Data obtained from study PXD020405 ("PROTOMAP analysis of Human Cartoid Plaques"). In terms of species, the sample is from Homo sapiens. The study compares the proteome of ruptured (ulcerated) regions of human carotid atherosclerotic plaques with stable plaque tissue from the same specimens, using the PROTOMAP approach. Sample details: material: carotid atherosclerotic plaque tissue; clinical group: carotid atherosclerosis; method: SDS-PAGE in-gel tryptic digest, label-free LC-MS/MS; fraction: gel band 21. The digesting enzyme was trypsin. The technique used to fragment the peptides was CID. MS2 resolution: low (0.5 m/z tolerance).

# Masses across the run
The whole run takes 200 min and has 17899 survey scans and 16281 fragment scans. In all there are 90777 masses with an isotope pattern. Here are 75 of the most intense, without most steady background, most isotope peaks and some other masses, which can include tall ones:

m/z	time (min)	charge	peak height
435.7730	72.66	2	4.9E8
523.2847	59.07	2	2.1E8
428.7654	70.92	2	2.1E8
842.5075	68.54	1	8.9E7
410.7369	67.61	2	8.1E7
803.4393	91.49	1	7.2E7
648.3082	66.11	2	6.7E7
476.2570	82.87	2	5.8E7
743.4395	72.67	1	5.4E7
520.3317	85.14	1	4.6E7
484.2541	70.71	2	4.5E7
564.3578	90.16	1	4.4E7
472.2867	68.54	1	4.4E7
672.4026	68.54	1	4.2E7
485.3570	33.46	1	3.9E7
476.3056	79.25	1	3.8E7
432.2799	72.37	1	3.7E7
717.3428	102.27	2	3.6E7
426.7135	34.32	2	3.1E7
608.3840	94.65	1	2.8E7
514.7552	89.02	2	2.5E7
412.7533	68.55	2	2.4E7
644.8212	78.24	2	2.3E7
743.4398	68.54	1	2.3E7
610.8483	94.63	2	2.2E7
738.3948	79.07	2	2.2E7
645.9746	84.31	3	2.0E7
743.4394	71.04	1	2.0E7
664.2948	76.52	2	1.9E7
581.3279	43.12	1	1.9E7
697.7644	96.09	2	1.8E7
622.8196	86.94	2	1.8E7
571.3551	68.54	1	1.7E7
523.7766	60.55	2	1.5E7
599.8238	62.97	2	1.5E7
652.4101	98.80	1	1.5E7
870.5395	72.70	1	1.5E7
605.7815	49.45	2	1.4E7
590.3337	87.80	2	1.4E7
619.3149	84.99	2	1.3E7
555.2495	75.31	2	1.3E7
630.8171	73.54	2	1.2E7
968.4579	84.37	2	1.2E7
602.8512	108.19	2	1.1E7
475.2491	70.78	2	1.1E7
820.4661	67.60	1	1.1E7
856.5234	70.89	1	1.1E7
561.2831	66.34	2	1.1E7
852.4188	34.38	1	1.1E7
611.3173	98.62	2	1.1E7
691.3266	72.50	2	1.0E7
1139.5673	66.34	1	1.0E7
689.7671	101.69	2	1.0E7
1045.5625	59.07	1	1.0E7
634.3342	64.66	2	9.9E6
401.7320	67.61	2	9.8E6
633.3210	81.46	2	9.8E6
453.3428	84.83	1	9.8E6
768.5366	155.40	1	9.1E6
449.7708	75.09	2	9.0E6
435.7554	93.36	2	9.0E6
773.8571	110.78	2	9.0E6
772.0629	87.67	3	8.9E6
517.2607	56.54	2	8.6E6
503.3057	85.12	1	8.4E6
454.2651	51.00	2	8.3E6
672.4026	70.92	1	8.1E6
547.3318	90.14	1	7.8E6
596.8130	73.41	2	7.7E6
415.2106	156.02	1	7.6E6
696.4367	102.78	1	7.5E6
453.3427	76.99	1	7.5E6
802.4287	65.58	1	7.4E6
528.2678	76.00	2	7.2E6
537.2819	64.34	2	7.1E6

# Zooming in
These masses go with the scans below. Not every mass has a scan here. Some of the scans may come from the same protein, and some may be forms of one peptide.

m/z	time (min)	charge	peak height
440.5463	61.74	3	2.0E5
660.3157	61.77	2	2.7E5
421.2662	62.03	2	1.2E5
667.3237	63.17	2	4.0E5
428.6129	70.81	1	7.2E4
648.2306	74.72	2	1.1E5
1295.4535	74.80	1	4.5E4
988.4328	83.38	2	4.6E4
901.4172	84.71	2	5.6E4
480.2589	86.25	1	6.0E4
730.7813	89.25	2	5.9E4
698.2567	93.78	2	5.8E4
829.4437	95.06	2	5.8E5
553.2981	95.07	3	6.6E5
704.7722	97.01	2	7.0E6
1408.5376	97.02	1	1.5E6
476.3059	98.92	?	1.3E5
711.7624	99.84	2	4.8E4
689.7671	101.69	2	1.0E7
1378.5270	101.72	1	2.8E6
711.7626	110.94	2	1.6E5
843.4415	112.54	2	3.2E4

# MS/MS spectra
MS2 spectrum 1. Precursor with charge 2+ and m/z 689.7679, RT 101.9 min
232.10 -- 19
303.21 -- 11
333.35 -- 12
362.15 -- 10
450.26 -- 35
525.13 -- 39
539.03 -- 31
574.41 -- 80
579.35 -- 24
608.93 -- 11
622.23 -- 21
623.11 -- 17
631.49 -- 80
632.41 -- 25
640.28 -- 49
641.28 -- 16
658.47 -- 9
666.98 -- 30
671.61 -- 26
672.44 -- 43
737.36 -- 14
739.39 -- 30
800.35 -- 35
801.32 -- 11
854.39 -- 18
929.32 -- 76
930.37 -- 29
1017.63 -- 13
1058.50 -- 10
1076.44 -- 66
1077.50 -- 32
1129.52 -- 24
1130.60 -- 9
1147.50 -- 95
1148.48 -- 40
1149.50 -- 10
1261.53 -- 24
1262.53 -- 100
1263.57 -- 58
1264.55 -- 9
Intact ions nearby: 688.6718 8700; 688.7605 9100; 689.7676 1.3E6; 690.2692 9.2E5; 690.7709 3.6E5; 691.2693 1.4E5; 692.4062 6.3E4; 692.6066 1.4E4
Peptide call: MTEYDC(cam)EFANV
Certainty: secure
From: Dermatopontin (DPT, Q07507)
Peak assignments:
232.10 -- 19 y2
303.21 -- 11 y3
333.35 -- 12 unassigned
362.15 -- 10 b3
450.26 -- 35 y4
525.13 -- 39 b4
539.03 -- 31 unassigned
574.41 -- 80 unassigned
579.35 -- 24 y5
608.93 -- 11 unassigned
622.23 -- 21 b5-H2O
623.11 -- 17 unassigned
631.49 -- 80 unassigned
632.41 -- 25 unassigned
640.28 -- 49 b5
641.28 -- 16 b5 M+1
658.47 -- 9 unassigned
666.98 -- 30 unassigned
671.61 -- 26 unassigned
672.44 -- 43 unassigned
737.36 -- 14 unassigned
739.39 -- 30 y6
800.35 -- 35 b6
801.32 -- 11 b6 M+1
854.39 -- 18 y7
929.32 -- 76 b7
930.37 -- 29 b7 M+1
1017.63 -- 13 y8
1058.50 -- 10 b8-H2O
1076.44 -- 66 b8
1077.50 -- 32 b8 M+1
1129.52 -- 24 y9-NH3 or b9-H2O
1130.60 -- 9 unassigned
1147.50 -- 95 b9
1148.48 -- 40 b9 M+1
1149.50 -- 10 unassigned
1261.53 -- 24 b10
1262.53 -- 100 unassigned
1263.57 -- 58 unassigned
1264.55 -- 9 unassigned

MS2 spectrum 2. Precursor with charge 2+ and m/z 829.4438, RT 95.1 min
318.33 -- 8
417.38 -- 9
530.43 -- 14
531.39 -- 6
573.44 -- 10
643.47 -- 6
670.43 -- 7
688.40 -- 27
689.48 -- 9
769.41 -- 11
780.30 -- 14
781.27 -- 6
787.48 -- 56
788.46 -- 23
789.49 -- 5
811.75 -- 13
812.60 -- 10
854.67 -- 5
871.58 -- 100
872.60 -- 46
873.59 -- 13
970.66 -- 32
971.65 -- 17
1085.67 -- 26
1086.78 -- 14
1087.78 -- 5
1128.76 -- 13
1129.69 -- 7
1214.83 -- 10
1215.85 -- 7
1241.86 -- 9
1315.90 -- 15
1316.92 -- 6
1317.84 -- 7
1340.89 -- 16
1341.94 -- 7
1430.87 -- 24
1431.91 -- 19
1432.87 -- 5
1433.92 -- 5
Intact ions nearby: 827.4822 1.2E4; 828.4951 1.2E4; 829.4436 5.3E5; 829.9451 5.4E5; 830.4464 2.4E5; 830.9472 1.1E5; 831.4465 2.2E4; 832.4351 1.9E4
Peptide call: VKDTEDVPMILVGNK
Certainty: secure
From: Ras-related protein Rap-1A (RAP1A, P62834)
Peak assignments:
318.33 -- 8 y3
417.38 -- 9 y4
530.43 -- 14 y5
531.39 -- 6 y5 M+1
573.44 -- 10 b5
643.47 -- 6 y6
670.43 -- 7 b6-H2O
688.40 -- 27 b6
689.48 -- 9 b6 M+1
769.41 -- 11 b7-H2O
780.30 -- 14 y14++
781.27 -- 6 unassigned
787.48 -- 56 b7
788.46 -- 23 b7 M+1
789.49 -- 5 unassigned
811.75 -- 13 unassigned
812.60 -- 10 unassigned
854.67 -- 5 y8-NH3
871.58 -- 100 y8
872.60 -- 46 y8 M+1
873.59 -- 13 unassigned
970.66 -- 32 y9
971.65 -- 17 y9 M+1
1085.67 -- 26 y10
1086.78 -- 14 y10 M+1
1087.78 -- 5 unassigned
1128.76 -- 13 b10
1129.69 -- 7 b10 M+1
1214.83 -- 10 y11
1215.85 -- 7 y11 M+1
1241.86 -- 9 b11
1315.90 -- 15 y12
1316.92 -- 6 y12 M+1
1317.84 -- 7 unassigned
1340.89 -- 16 b12
1341.94 -- 7 b12 M+1
1430.87 -- 24 y13
1431.91 -- 19 y13 M+1
1432.87 -- 5 unassigned
1433.92 -- 5 unassigned

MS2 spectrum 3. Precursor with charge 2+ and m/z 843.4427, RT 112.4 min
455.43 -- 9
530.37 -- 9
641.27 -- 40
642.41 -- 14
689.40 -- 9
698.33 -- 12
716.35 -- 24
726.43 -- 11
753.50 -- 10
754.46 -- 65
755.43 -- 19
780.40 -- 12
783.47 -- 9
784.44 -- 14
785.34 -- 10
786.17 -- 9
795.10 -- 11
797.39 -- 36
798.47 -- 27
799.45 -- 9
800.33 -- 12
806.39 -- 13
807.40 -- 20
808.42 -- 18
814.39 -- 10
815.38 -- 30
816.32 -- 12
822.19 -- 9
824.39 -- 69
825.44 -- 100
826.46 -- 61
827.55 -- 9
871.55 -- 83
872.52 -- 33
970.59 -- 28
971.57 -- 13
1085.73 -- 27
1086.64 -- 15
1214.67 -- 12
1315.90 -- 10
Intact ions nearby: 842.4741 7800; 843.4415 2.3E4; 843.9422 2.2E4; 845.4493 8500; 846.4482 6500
Compared with scan 2, the neutral mass is about 28.00 Da heavier. Shared peaks include scan 2's y5, y8, y9, y10, y11 and y14++. Moved by the same mass: that scan's b6 to 716.35, b7 to 815.38.
Peptide call: (fo)-VKDTEDVPMILVGNK
Certainty: probable
From: Ras-related protein Rap-1A (RAP1A, P62834)
Peak assignments:
455.43 -- 9 unassigned
530.37 -- 9 y5
641.27 -- 40 unassigned
642.41 -- 14 unassigned
689.40 -- 9 unassigned
698.33 -- 12 b6-H2O
716.35 -- 24 b6
726.43 -- 11 unassigned
753.50 -- 10 unassigned
754.46 -- 65 unassigned
755.43 -- 19 unassigned
780.40 -- 12 y14++
783.47 -- 9 unassigned
784.44 -- 14 unassigned
785.34 -- 10 unassigned
786.17 -- 9 unassigned
795.10 -- 11 unassigned
797.39 -- 36 b7-H2O
798.47 -- 27 unassigned
799.45 -- 9 unassigned
800.33 -- 12 unassigned
806.39 -- 13 unassigned
807.40 -- 20 unassigned
808.42 -- 18 unassigned
814.39 -- 10 unassigned
815.38 -- 30 b7
816.32 -- 12 b7 M+1
822.19 -- 9 unassigned
824.39 -- 69 unassigned
825.44 -- 100 unassigned
826.46 -- 61 unassigned
827.55 -- 9 unassigned
871.55 -- 83 y8
872.52 -- 33 y8 M+1
970.59 -- 28 y9
971.57 -- 13 y9 M+1
1085.73 -- 27 y10
1086.64 -- 15 y10 M+1
1214.67 -- 12 y11
1315.90 -- 10 unassigned

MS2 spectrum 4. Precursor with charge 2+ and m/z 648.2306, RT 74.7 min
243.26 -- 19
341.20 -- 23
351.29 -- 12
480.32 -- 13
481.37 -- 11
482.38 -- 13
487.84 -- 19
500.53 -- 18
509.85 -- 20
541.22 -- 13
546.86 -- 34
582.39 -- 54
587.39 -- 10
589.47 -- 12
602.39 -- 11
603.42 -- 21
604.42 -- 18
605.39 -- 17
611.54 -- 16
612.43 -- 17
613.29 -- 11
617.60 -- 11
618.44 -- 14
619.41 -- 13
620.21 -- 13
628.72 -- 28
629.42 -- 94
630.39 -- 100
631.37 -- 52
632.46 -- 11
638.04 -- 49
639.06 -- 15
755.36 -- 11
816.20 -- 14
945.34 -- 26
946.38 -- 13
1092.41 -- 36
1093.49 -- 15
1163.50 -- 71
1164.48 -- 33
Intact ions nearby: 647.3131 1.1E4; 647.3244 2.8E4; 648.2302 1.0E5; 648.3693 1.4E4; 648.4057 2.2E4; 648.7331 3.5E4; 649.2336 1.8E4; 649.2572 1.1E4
Peptide call: M(ox)TEYDC(cam)EFAN
Certainty: secure
From: Dermatopontin (DPT, Q07507)
Peak assignments:
243.26 -- 19 unassigned
341.20 -- 23 unassigned
351.29 -- 12 y3
480.32 -- 13 y4
481.37 -- 11 unassigned
482.38 -- 13 unassigned
487.84 -- 19 unassigned
500.53 -- 18 unassigned
509.85 -- 20 unassigned
541.22 -- 13 b4
546.86 -- 34 unassigned
582.39 -- 54 unassigned
587.39 -- 10 unassigned
589.47 -- 12 unassigned
602.39 -- 11 unassigned
603.42 -- 21 unassigned
604.42 -- 18 unassigned
605.39 -- 17 unassigned
611.54 -- 16 unassigned
612.43 -- 17 unassigned
613.29 -- 11 unassigned
617.60 -- 11 unassigned
618.44 -- 14 unassigned
619.41 -- 13 unassigned
620.21 -- 13 unassigned
628.72 -- 28 unassigned
629.42 -- 94 unassigned
630.39 -- 100 unassigned
631.37 -- 52 unassigned
632.46 -- 11 unassigned
638.04 -- 49 unassigned
639.06 -- 15 unassigned
755.36 -- 11 y6
816.20 -- 14 b6
945.34 -- 26 b7
946.38 -- 13 b7 M+1
1092.41 -- 36 b8
1093.49 -- 15 b8 M+1
1163.50 -- 71 b9
1164.48 -- 33 b9 M+1

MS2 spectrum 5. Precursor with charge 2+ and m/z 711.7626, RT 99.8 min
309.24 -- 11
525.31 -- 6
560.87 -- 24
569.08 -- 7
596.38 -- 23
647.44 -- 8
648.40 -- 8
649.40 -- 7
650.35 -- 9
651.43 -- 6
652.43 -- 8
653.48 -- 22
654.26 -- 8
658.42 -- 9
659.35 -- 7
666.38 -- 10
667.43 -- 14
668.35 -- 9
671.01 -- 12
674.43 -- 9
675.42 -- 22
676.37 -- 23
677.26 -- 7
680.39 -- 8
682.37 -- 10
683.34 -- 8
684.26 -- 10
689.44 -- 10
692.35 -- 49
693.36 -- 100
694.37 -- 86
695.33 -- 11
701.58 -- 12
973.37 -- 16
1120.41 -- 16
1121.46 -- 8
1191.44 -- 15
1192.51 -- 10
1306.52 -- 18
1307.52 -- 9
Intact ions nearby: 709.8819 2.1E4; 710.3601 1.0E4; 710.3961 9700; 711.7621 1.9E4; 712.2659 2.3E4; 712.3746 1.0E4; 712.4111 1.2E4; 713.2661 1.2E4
Peptide call: (fo)-M(ox)TEYDC(cam)EFANV
Certainty: outside chance
From: Dermatopontin (DPT, Q07507), if the peptide is right
Peak assignments:
309.24 -- 11 unassigned
525.31 -- 6 unassigned
560.87 -- 24 unassigned
569.08 -- 7 b4
596.38 -- 23 unassigned
647.44 -- 8 unassigned
648.40 -- 8 unassigned
649.40 -- 7 unassigned
650.35 -- 9 unassigned
651.43 -- 6 unassigned
652.43 -- 8 unassigned
653.48 -- 22 unassigned
654.26 -- 8 unassigned
658.42 -- 9 unassigned
659.35 -- 7 unassigned
666.38 -- 10 b5-H2O
667.43 -- 14 unassigned
668.35 -- 9 unassigned
671.01 -- 12 unassigned
674.43 -- 9 unassigned
675.42 -- 22 unassigned
676.37 -- 23 unassigned
677.26 -- 7 unassigned
680.39 -- 8 unassigned
682.37 -- 10 unassigned
683.34 -- 8 unassigned
684.26 -- 10 b5
689.44 -- 10 unassigned
692.35 -- 49 unassigned
693.36 -- 100 unassigned
694.37 -- 86 unassigned
695.33 -- 11 unassigned
701.58 -- 12 unassigned
973.37 -- 16 b7
1120.41 -- 16 b8
1121.46 -- 8 b8 M+1
1191.44 -- 15 b9
1192.51 -- 10 b9 M+1
1306.52 -- 18 unassigned
1307.52 -- 9 unassigned

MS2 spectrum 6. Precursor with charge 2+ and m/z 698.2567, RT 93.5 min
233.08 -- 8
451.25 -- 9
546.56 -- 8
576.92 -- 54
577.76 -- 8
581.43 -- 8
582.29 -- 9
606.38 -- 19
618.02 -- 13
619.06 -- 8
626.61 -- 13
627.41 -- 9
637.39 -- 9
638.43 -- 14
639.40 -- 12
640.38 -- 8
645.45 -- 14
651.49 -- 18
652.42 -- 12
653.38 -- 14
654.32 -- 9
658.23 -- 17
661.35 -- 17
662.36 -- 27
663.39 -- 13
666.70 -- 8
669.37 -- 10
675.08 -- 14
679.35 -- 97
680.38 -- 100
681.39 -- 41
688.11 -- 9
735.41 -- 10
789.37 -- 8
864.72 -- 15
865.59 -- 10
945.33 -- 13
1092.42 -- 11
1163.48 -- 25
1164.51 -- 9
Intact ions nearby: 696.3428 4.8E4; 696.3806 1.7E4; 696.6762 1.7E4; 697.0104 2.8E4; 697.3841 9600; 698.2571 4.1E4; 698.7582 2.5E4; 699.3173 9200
Compared with scan 4, this peptide measures about 100.05 Da heavier. Recurring here: scan 4's b7, b8 and b9. Moved by the same mass: scan 4's y3 to 451.25 (y4 here).
Peptide call: M(ox)TEYDC(cam)EFAN(deam)V
Certainty: favoured
From: Dermatopontin (DPT, Q07507), if the peptide is right
Peak assignments:
233.08 -- 8 y2
451.25 -- 9 y4
546.56 -- 8 unassigned
576.92 -- 54 unassigned
577.76 -- 8 unassigned
581.43 -- 8 unassigned
582.29 -- 9 unassigned
606.38 -- 19 unassigned
618.02 -- 13 unassigned
619.06 -- 8 unassigned
626.61 -- 13 unassigned
627.41 -- 9 unassigned
637.39 -- 9 unassigned
638.43 -- 14 unassigned
639.40 -- 12 unassigned
640.38 -- 8 unassigned
645.45 -- 14 unassigned
651.49 -- 18 unassigned
652.42 -- 12 unassigned
653.38 -- 14 unassigned
654.32 -- 9 unassigned
658.23 -- 17 unassigned
661.35 -- 17 unassigned
662.36 -- 27 unassigned
663.39 -- 13 unassigned
666.70 -- 8 unassigned
669.37 -- 10 unassigned
675.08 -- 14 unassigned
679.35 -- 97 unassigned
680.38 -- 100 unassigned
681.39 -- 41 unassigned
688.11 -- 9 unassigned
735.41 -- 10 unassigned
789.37 -- 8 unassigned
864.72 -- 15 unassigned
865.59 -- 10 unassigned
945.33 -- 13 b7
1092.42 -- 11 b8
1163.48 -- 25 b9
1164.51 -- 9 b9 M+1

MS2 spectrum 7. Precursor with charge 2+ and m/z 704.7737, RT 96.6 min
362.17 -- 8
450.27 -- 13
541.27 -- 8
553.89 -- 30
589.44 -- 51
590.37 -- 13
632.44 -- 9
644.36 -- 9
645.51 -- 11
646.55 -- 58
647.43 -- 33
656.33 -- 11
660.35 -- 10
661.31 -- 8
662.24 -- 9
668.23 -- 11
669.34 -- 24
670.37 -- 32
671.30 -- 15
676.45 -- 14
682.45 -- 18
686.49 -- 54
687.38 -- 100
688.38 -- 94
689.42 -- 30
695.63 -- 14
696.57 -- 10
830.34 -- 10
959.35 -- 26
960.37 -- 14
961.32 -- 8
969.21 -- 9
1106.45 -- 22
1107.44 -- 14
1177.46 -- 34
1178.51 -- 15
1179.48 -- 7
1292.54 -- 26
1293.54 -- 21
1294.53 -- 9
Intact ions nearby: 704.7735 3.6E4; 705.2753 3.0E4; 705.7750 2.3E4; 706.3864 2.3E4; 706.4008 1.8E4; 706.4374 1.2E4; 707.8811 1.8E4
Peptide call: none found

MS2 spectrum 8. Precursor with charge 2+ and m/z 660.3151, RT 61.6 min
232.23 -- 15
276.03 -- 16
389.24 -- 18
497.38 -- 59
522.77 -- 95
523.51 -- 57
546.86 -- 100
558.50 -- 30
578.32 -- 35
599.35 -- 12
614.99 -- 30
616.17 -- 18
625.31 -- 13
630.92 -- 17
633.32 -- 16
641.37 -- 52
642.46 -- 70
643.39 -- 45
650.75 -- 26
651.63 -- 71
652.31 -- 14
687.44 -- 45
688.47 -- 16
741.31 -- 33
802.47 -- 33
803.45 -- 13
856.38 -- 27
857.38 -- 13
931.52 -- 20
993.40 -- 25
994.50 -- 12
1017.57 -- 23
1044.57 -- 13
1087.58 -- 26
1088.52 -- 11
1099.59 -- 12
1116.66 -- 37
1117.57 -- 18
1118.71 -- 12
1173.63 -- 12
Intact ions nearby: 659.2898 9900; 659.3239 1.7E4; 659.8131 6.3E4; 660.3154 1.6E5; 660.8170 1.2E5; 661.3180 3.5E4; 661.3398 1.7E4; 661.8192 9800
Peptide call: C(cam)DLEDERVVGK
Certainty: secure
From: Ras-related protein Rap-1A (RAP1A, P62834) (or a close relative)
Peak assignments:
232.23 -- 15 unassigned
276.03 -- 16 b2
389.24 -- 18 b3
497.38 -- 59 unassigned
522.77 -- 95 y9++
523.51 -- 57 unassigned
546.86 -- 100 unassigned
558.50 -- 30 y5
578.32 -- 35 unassigned
599.35 -- 12 unassigned
614.99 -- 30 unassigned
616.17 -- 18 unassigned
625.31 -- 13 unassigned
630.92 -- 17 unassigned
633.32 -- 16 b5
641.37 -- 52 unassigned
642.46 -- 70 unassigned
643.39 -- 45 unassigned
650.75 -- 26 unassigned
651.63 -- 71 parent-H2O++
652.31 -- 14 unassigned
687.44 -- 45 y6
688.47 -- 16 y6 M+1
741.31 -- 33 unassigned
802.47 -- 33 y7
803.45 -- 13 y7 M+1
856.38 -- 27 unassigned
857.38 -- 13 unassigned
931.52 -- 20 y8
993.40 -- 25 unassigned
994.50 -- 12 unassigned
1017.57 -- 23 b8
1044.57 -- 13 y9
1087.58 -- 26 unassigned
1088.52 -- 11 unassigned
1099.59 -- 12 b9-NH3
1116.66 -- 37 b9
1117.57 -- 18 b9 M+1
1118.71 -- 12 unassigned
1173.63 -- 12 b10

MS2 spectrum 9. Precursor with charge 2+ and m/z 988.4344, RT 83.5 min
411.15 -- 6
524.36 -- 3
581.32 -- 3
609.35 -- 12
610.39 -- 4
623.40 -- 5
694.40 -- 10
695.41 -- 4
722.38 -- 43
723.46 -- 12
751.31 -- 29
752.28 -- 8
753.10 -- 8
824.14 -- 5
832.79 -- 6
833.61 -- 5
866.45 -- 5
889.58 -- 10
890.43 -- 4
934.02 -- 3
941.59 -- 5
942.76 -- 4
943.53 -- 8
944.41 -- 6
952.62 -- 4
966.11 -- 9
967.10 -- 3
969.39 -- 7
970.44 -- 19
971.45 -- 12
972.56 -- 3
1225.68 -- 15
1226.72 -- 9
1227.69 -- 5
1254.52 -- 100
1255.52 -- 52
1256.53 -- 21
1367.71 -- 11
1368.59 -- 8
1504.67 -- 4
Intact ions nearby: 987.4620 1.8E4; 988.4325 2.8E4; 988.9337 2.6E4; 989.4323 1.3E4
Peptide call: VVIC(cam)HLPC(cam)MN(deam)GGQC(cam)SSR
Certainty: probable
From: Latent-transforming growth factor beta-binding protein 1 (LTBP1, Q14766)
Peak assignments:
411.15 -- 6 unassigned
524.36 -- 3 unassigned
581.32 -- 3 a5
609.35 -- 12 b5
610.39 -- 4 b5 M+1
623.40 -- 5 unassigned
694.40 -- 10 y6
695.41 -- 4 y6 M+1
722.38 -- 43 b6
723.46 -- 12 b6 M+1
751.31 -- 29 y7
752.28 -- 8 y7 M+1
753.10 -- 8 y13++
824.14 -- 5 unassigned
832.79 -- 6 y14++
833.61 -- 5 unassigned
866.45 -- 5 y8
889.58 -- 10 y15++
890.43 -- 4 unassigned
934.02 -- 3 unassigned
941.59 -- 5 unassigned
942.76 -- 4 unassigned
943.53 -- 8 unassigned
944.41 -- 6 unassigned
952.62 -- 4 unassigned
966.11 -- 9 unassigned
967.10 -- 3 unassigned
969.39 -- 7 unassigned
970.44 -- 19 unassigned
971.45 -- 12 unassigned
972.56 -- 3 unassigned
1225.68 -- 15 b10
1226.72 -- 9 b10 M+1
1227.69 -- 5 unassigned
1254.52 -- 100 y11
1255.52 -- 52 y11 M+1
1256.53 -- 21 unassigned
1367.71 -- 11 y12
1368.59 -- 8 y12 M+1
1504.67 -- 4 y13

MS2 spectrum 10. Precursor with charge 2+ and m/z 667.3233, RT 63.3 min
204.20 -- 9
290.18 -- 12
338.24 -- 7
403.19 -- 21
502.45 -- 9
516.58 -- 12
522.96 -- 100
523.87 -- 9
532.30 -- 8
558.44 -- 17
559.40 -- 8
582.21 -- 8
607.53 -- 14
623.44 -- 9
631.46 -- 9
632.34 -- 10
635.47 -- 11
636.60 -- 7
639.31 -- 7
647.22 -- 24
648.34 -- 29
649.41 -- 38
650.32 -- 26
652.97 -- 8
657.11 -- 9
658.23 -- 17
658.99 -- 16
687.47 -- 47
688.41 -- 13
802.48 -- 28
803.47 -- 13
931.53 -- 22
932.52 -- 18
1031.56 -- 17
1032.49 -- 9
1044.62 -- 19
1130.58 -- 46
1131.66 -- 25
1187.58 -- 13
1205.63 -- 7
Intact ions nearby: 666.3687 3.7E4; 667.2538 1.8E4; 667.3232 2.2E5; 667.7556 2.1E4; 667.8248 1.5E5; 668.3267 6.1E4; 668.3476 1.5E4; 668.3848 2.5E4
Peptide call: none found

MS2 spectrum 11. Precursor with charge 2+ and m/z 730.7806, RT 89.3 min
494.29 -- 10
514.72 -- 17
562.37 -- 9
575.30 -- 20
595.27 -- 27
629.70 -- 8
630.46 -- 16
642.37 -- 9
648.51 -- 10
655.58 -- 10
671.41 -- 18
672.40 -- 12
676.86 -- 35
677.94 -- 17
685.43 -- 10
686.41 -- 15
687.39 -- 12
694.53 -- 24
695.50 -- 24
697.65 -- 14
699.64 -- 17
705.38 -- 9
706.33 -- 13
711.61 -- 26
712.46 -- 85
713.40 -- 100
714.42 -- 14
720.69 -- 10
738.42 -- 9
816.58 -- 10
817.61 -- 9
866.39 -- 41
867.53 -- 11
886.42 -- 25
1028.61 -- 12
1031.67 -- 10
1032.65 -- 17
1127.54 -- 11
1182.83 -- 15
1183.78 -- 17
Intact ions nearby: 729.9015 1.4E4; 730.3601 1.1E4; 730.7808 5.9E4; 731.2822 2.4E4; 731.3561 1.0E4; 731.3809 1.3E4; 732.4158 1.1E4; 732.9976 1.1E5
Peptide call: AGMEWYQTC(cam)SNN
Certainty: probable
From: Dermatopontin (DPT, Q07507)
Peak assignments:
494.29 -- 10 y4
514.72 -- 17 unassigned
562.37 -- 9 unassigned
575.30 -- 20 b5
595.27 -- 27 y5
629.70 -- 8 unassigned
630.46 -- 16 unassigned
642.37 -- 9 unassigned
648.51 -- 10 unassigned
655.58 -- 10 unassigned
671.41 -- 18 unassigned
672.40 -- 12 unassigned
676.86 -- 35 unassigned
677.94 -- 17 unassigned
685.43 -- 10 unassigned
686.41 -- 15 unassigned
687.39 -- 12 unassigned
694.53 -- 24 unassigned
695.50 -- 24 unassigned
697.65 -- 14 unassigned
699.64 -- 17 unassigned
705.38 -- 9 unassigned
706.33 -- 13 y6-NH3
711.61 -- 26 unassigned
712.46 -- 85 unassigned
713.40 -- 100 unassigned
714.42 -- 14 unassigned
720.69 -- 10 unassigned
738.42 -- 9 b6
816.58 -- 10 unassigned
817.61 -- 9 unassigned
866.39 -- 41 b7
867.53 -- 11 b7 M+1
886.42 -- 25 y7
1028.61 -- 12 unassigned
1031.67 -- 10 unassigned
1032.65 -- 17 unassigned
1127.54 -- 11 b9
1182.83 -- 15 unassigned
1183.78 -- 17 unassigned

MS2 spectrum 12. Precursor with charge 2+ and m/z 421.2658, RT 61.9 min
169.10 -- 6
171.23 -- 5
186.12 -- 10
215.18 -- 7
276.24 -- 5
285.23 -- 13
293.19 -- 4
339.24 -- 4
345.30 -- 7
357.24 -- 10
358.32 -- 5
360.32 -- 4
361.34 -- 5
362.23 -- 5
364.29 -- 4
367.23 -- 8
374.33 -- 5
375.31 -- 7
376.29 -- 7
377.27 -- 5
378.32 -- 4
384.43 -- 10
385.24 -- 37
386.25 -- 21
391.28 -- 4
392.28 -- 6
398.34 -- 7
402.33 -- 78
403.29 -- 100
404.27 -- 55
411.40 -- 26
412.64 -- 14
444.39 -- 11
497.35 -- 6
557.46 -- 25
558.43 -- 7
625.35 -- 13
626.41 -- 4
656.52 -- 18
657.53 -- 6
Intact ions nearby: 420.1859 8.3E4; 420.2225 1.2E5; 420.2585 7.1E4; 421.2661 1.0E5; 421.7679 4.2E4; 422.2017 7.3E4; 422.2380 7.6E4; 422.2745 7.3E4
Peptide call: GQVIVAVR
Certainty: secure
From: Dermatopontin (DPT, Q07507)
Peak assignments:
169.10 -- 6 b2-NH3
171.23 -- 5 unassigned
186.12 -- 10 b2
215.18 -- 7 unassigned
276.24 -- 5 unassigned
285.23 -- 13 b3
293.19 -- 4 unassigned
339.24 -- 4 unassigned
345.30 -- 7 y3
357.24 -- 10 unassigned
358.32 -- 5 unassigned
360.32 -- 4 unassigned
361.34 -- 5 unassigned
362.23 -- 5 unassigned
364.29 -- 4 unassigned
367.23 -- 8 unassigned
374.33 -- 5 unassigned
375.31 -- 7 unassigned
376.29 -- 7 unassigned
377.27 -- 5 unassigned
378.32 -- 4 unassigned
384.43 -- 10 unassigned
385.24 -- 37 unassigned
386.25 -- 21 unassigned
391.28 -- 4 unassigned
392.28 -- 6 unassigned
398.34 -- 7 b4
402.33 -- 78 unassigned
403.29 -- 100 unassigned
404.27 -- 55 unassigned
411.40 -- 26 unassigned
412.64 -- 14 unassigned
444.39 -- 11 y4
497.35 -- 6 b5
557.46 -- 25 y5
558.43 -- 7 y5 M+1
625.35 -- 13 unassigned
626.41 -- 4 unassigned
656.52 -- 18 y6
657.53 -- 6 y6 M+1

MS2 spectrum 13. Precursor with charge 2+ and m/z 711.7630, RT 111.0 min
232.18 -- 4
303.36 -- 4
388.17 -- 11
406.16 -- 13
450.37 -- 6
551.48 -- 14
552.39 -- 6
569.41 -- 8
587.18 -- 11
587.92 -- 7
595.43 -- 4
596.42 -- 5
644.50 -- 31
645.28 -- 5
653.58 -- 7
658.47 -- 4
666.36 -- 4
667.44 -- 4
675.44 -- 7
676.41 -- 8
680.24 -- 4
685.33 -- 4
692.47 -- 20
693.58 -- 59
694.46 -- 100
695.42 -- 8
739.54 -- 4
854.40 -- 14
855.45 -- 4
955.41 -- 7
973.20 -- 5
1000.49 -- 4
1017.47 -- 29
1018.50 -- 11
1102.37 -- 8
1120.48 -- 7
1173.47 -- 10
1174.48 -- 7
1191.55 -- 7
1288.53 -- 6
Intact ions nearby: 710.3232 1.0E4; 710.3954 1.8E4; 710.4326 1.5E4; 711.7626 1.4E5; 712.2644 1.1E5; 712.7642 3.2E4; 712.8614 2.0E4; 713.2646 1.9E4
Peptide call: M(ox)T(fo)EYDC(cam)EFANV
Certainty: uncertain
Lower-ranked matches: (fo)-M(ox)TEYDC(cam)EFANV, outside chance
The doubt is over which residue is modified.
From: Dermatopontin (DPT, Q07507), if the peptide is right
Peak assignments for the first candidate:
232.18 -- 4 y2
303.36 -- 4 y3
388.17 -- 11 b3-H2O
406.16 -- 13 b3
450.37 -- 6 y4
551.48 -- 14 b4-H2O
552.39 -- 6 b4-H2O M+1
569.41 -- 8 b4
587.18 -- 11 unassigned
587.92 -- 7 unassigned
595.43 -- 4 unassigned
596.42 -- 5 unassigned
644.50 -- 31 unassigned
645.28 -- 5 unassigned
653.58 -- 7 unassigned
658.47 -- 4 unassigned
666.36 -- 4 b5-H2O
667.44 -- 4 unassigned
675.44 -- 7 unassigned
676.41 -- 8 unassigned
680.24 -- 4 unassigned
685.33 -- 4 unassigned
692.47 -- 20 unassigned
693.58 -- 59 unassigned
694.46 -- 100 unassigned
695.42 -- 8 unassigned
739.54 -- 4 y6
854.40 -- 14 y7
855.45 -- 4 y7 M+1
955.41 -- 7 b7-H2O
973.20 -- 5 unassigned
1000.49 -- 4 y8-NH3
1017.47 -- 29 y8
1018.50 -- 11 y8 M+1
1102.37 -- 8 b8-H2O
1120.48 -- 7 b8
1173.47 -- 10 b9-H2O
1174.48 -- 7 unassigned
1191.55 -- 7 b9
1288.53 -- 6 b10-NH3

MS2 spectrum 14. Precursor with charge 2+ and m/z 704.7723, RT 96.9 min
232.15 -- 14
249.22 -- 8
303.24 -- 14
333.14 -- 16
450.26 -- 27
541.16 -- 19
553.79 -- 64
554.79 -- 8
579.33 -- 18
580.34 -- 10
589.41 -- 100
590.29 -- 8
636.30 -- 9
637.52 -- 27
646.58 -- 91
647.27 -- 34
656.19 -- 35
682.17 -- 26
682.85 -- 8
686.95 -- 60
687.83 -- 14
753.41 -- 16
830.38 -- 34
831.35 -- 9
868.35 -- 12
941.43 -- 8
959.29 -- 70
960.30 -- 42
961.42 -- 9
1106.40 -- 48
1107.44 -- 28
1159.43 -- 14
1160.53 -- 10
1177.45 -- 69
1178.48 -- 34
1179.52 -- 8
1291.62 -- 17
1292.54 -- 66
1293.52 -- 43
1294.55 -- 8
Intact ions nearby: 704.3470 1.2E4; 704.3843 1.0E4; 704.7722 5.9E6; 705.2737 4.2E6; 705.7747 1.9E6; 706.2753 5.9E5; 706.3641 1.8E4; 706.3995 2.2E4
Compared with scan 1, the neutral mass is about 30.01 Da heavier. Recurring here: that scan's y2, y3, y4 and y5. Moved by the same mass: that scan's b6 to 830.38, b7 to 959.29, b8 to 1106.40, b9 to 1177.45, b10 to 1291.62.
Peptide call: M(ox)TEYDC(pam)EFANV
Certainty: probable
From: Dermatopontin (DPT, Q07507)
Peak assignments:
232.15 -- 14 y2
249.22 -- 8 b2
303.24 -- 14 y3
333.14 -- 16 unassigned
450.26 -- 27 y4
541.16 -- 19 b4
553.79 -- 64 unassigned
554.79 -- 8 unassigned
579.33 -- 18 y5
580.34 -- 10 unassigned
589.41 -- 100 unassigned
590.29 -- 8 unassigned
636.30 -- 9 unassigned
637.52 -- 27 unassigned
646.58 -- 91 unassigned
647.27 -- 34 unassigned
656.19 -- 35 b5
682.17 -- 26 unassigned
682.85 -- 8 unassigned
686.95 -- 60 unassigned
687.83 -- 14 unassigned
753.41 -- 16 y6
830.38 -- 34 b6
831.35 -- 9 b6 M+1
868.35 -- 12 y7
941.43 -- 8 b7-H2O
959.29 -- 70 b7
960.30 -- 42 b7 M+1
961.42 -- 9 unassigned
1106.40 -- 48 b8
1107.44 -- 28 b8 M+1
1159.43 -- 14 b9-H2O
1160.53 -- 10 unassigned
1177.45 -- 69 b9
1178.48 -- 34 b9 M+1
1179.52 -- 8 unassigned
1291.62 -- 17 b10
1292.54 -- 66 unassigned
1293.52 -- 43 unassigned
1294.55 -- 8 unassigned

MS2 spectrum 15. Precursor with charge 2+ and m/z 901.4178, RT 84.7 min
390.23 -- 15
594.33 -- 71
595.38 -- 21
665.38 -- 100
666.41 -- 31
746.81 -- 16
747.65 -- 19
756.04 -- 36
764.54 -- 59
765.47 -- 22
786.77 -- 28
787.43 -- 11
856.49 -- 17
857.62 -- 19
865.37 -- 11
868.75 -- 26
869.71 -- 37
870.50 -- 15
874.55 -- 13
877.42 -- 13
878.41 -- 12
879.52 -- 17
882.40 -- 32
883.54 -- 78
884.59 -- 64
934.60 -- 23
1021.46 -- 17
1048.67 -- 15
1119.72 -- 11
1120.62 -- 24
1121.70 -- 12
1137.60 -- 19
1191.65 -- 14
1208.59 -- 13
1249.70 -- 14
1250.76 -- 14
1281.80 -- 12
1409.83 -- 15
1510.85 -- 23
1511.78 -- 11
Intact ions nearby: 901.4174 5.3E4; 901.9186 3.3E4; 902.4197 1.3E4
Peptide call: YQTC(cam)SNNGLVAGFQSR
Certainty: secure
From: Dermatopontin (DPT, Q07507)
Peak assignments:
390.23 -- 15 y3
594.33 -- 71 y5
595.38 -- 21 y5 M+1
665.38 -- 100 y6
666.41 -- 31 y6 M+1
746.81 -- 16 unassigned
747.65 -- 19 unassigned
756.04 -- 36 y14++
764.54 -- 59 y7
765.47 -- 22 y7 M+1
786.77 -- 28 unassigned
787.43 -- 11 unassigned
856.49 -- 17 unassigned
857.62 -- 19 unassigned
865.37 -- 11 unassigned
868.75 -- 26 unassigned
869.71 -- 37 unassigned
870.50 -- 15 unassigned
874.55 -- 13 unassigned
877.42 -- 13 unassigned
878.41 -- 12 unassigned
879.52 -- 17 unassigned
882.40 -- 32 unassigned
883.54 -- 78 unassigned
884.59 -- 64 unassigned
934.60 -- 23 y9
1021.46 -- 17 b9-NH3
1048.67 -- 15 y10
1119.72 -- 11 unassigned
1120.62 -- 24 b10-NH3
1121.70 -- 12 b10-NH3 M+1
1137.60 -- 19 b10
1191.65 -- 14 b11-NH3
1208.59 -- 13 b11
1249.70 -- 14 y12
1250.76 -- 14 y12 M+1
1281.80 -- 12 unassigned
1409.83 -- 15 y13
1510.85 -- 23 y14
1511.78 -- 11 y14 M+1

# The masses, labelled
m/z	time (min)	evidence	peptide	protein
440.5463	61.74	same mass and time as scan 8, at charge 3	C(cam)DLEDERVVGK	RAP1A (or a close relative)
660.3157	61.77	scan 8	C(cam)DLEDERVVGK	RAP1A (or a close relative)
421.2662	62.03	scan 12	GQVIVAVR	DPT
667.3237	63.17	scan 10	unknown	-
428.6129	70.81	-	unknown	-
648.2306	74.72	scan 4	M(ox)TEYDC(cam)EFAN	DPT
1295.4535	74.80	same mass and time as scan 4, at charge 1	M(ox)TEYDC(cam)EFAN	DPT
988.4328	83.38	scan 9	VVIC(cam)HLPC(cam)MN(deam)GGQC(cam)SSR	LTBP1
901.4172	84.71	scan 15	YQTC(cam)SNNGLVAGFQSR	DPT
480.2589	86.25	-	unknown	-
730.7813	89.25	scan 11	AGMEWYQTC(cam)SNN	DPT
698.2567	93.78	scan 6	M(ox)TEYDC(cam)EFAN(deam)V (uncertain)	DPT, if the peptide is right
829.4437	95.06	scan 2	VKDTEDVPMILVGNK	RAP1A
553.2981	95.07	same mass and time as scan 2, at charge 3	VKDTEDVPMILVGNK	RAP1A
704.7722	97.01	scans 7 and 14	M(ox)TEYDC(pam)EFANV	DPT
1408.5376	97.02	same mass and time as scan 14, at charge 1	M(ox)TEYDC(pam)EFANV	DPT
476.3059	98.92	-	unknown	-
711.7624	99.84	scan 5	(fo)-M(ox)TEYDC(cam)EFANV (only a guess)	DPT, if the peptide is right
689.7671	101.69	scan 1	MTEYDC(cam)EFANV	DPT
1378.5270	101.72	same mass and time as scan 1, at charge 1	MTEYDC(cam)EFANV	DPT
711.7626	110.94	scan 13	M(ox)T(fo)EYDC(cam)EFANV (only a guess)	DPT, if the peptide is right
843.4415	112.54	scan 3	(fo)-VKDTEDVPMILVGNK	RAP1A

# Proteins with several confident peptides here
- Scans 1, 4, 11, 12, 14 and 15: 5 peptides of Dermatopontin (DPT, Q07507). These scans cover residues 53-60, 98-118 and 191-201 of its 201 residues. Scans 5, 6 and 13 may belong here too.
- Scans 2, 3 and 8: 2 peptides of Ras-related protein Rap-1A (RAP1A, P62834). These scans cover residues 103-128 of its 184 residues. 1 of the peptides could also come from a close relative.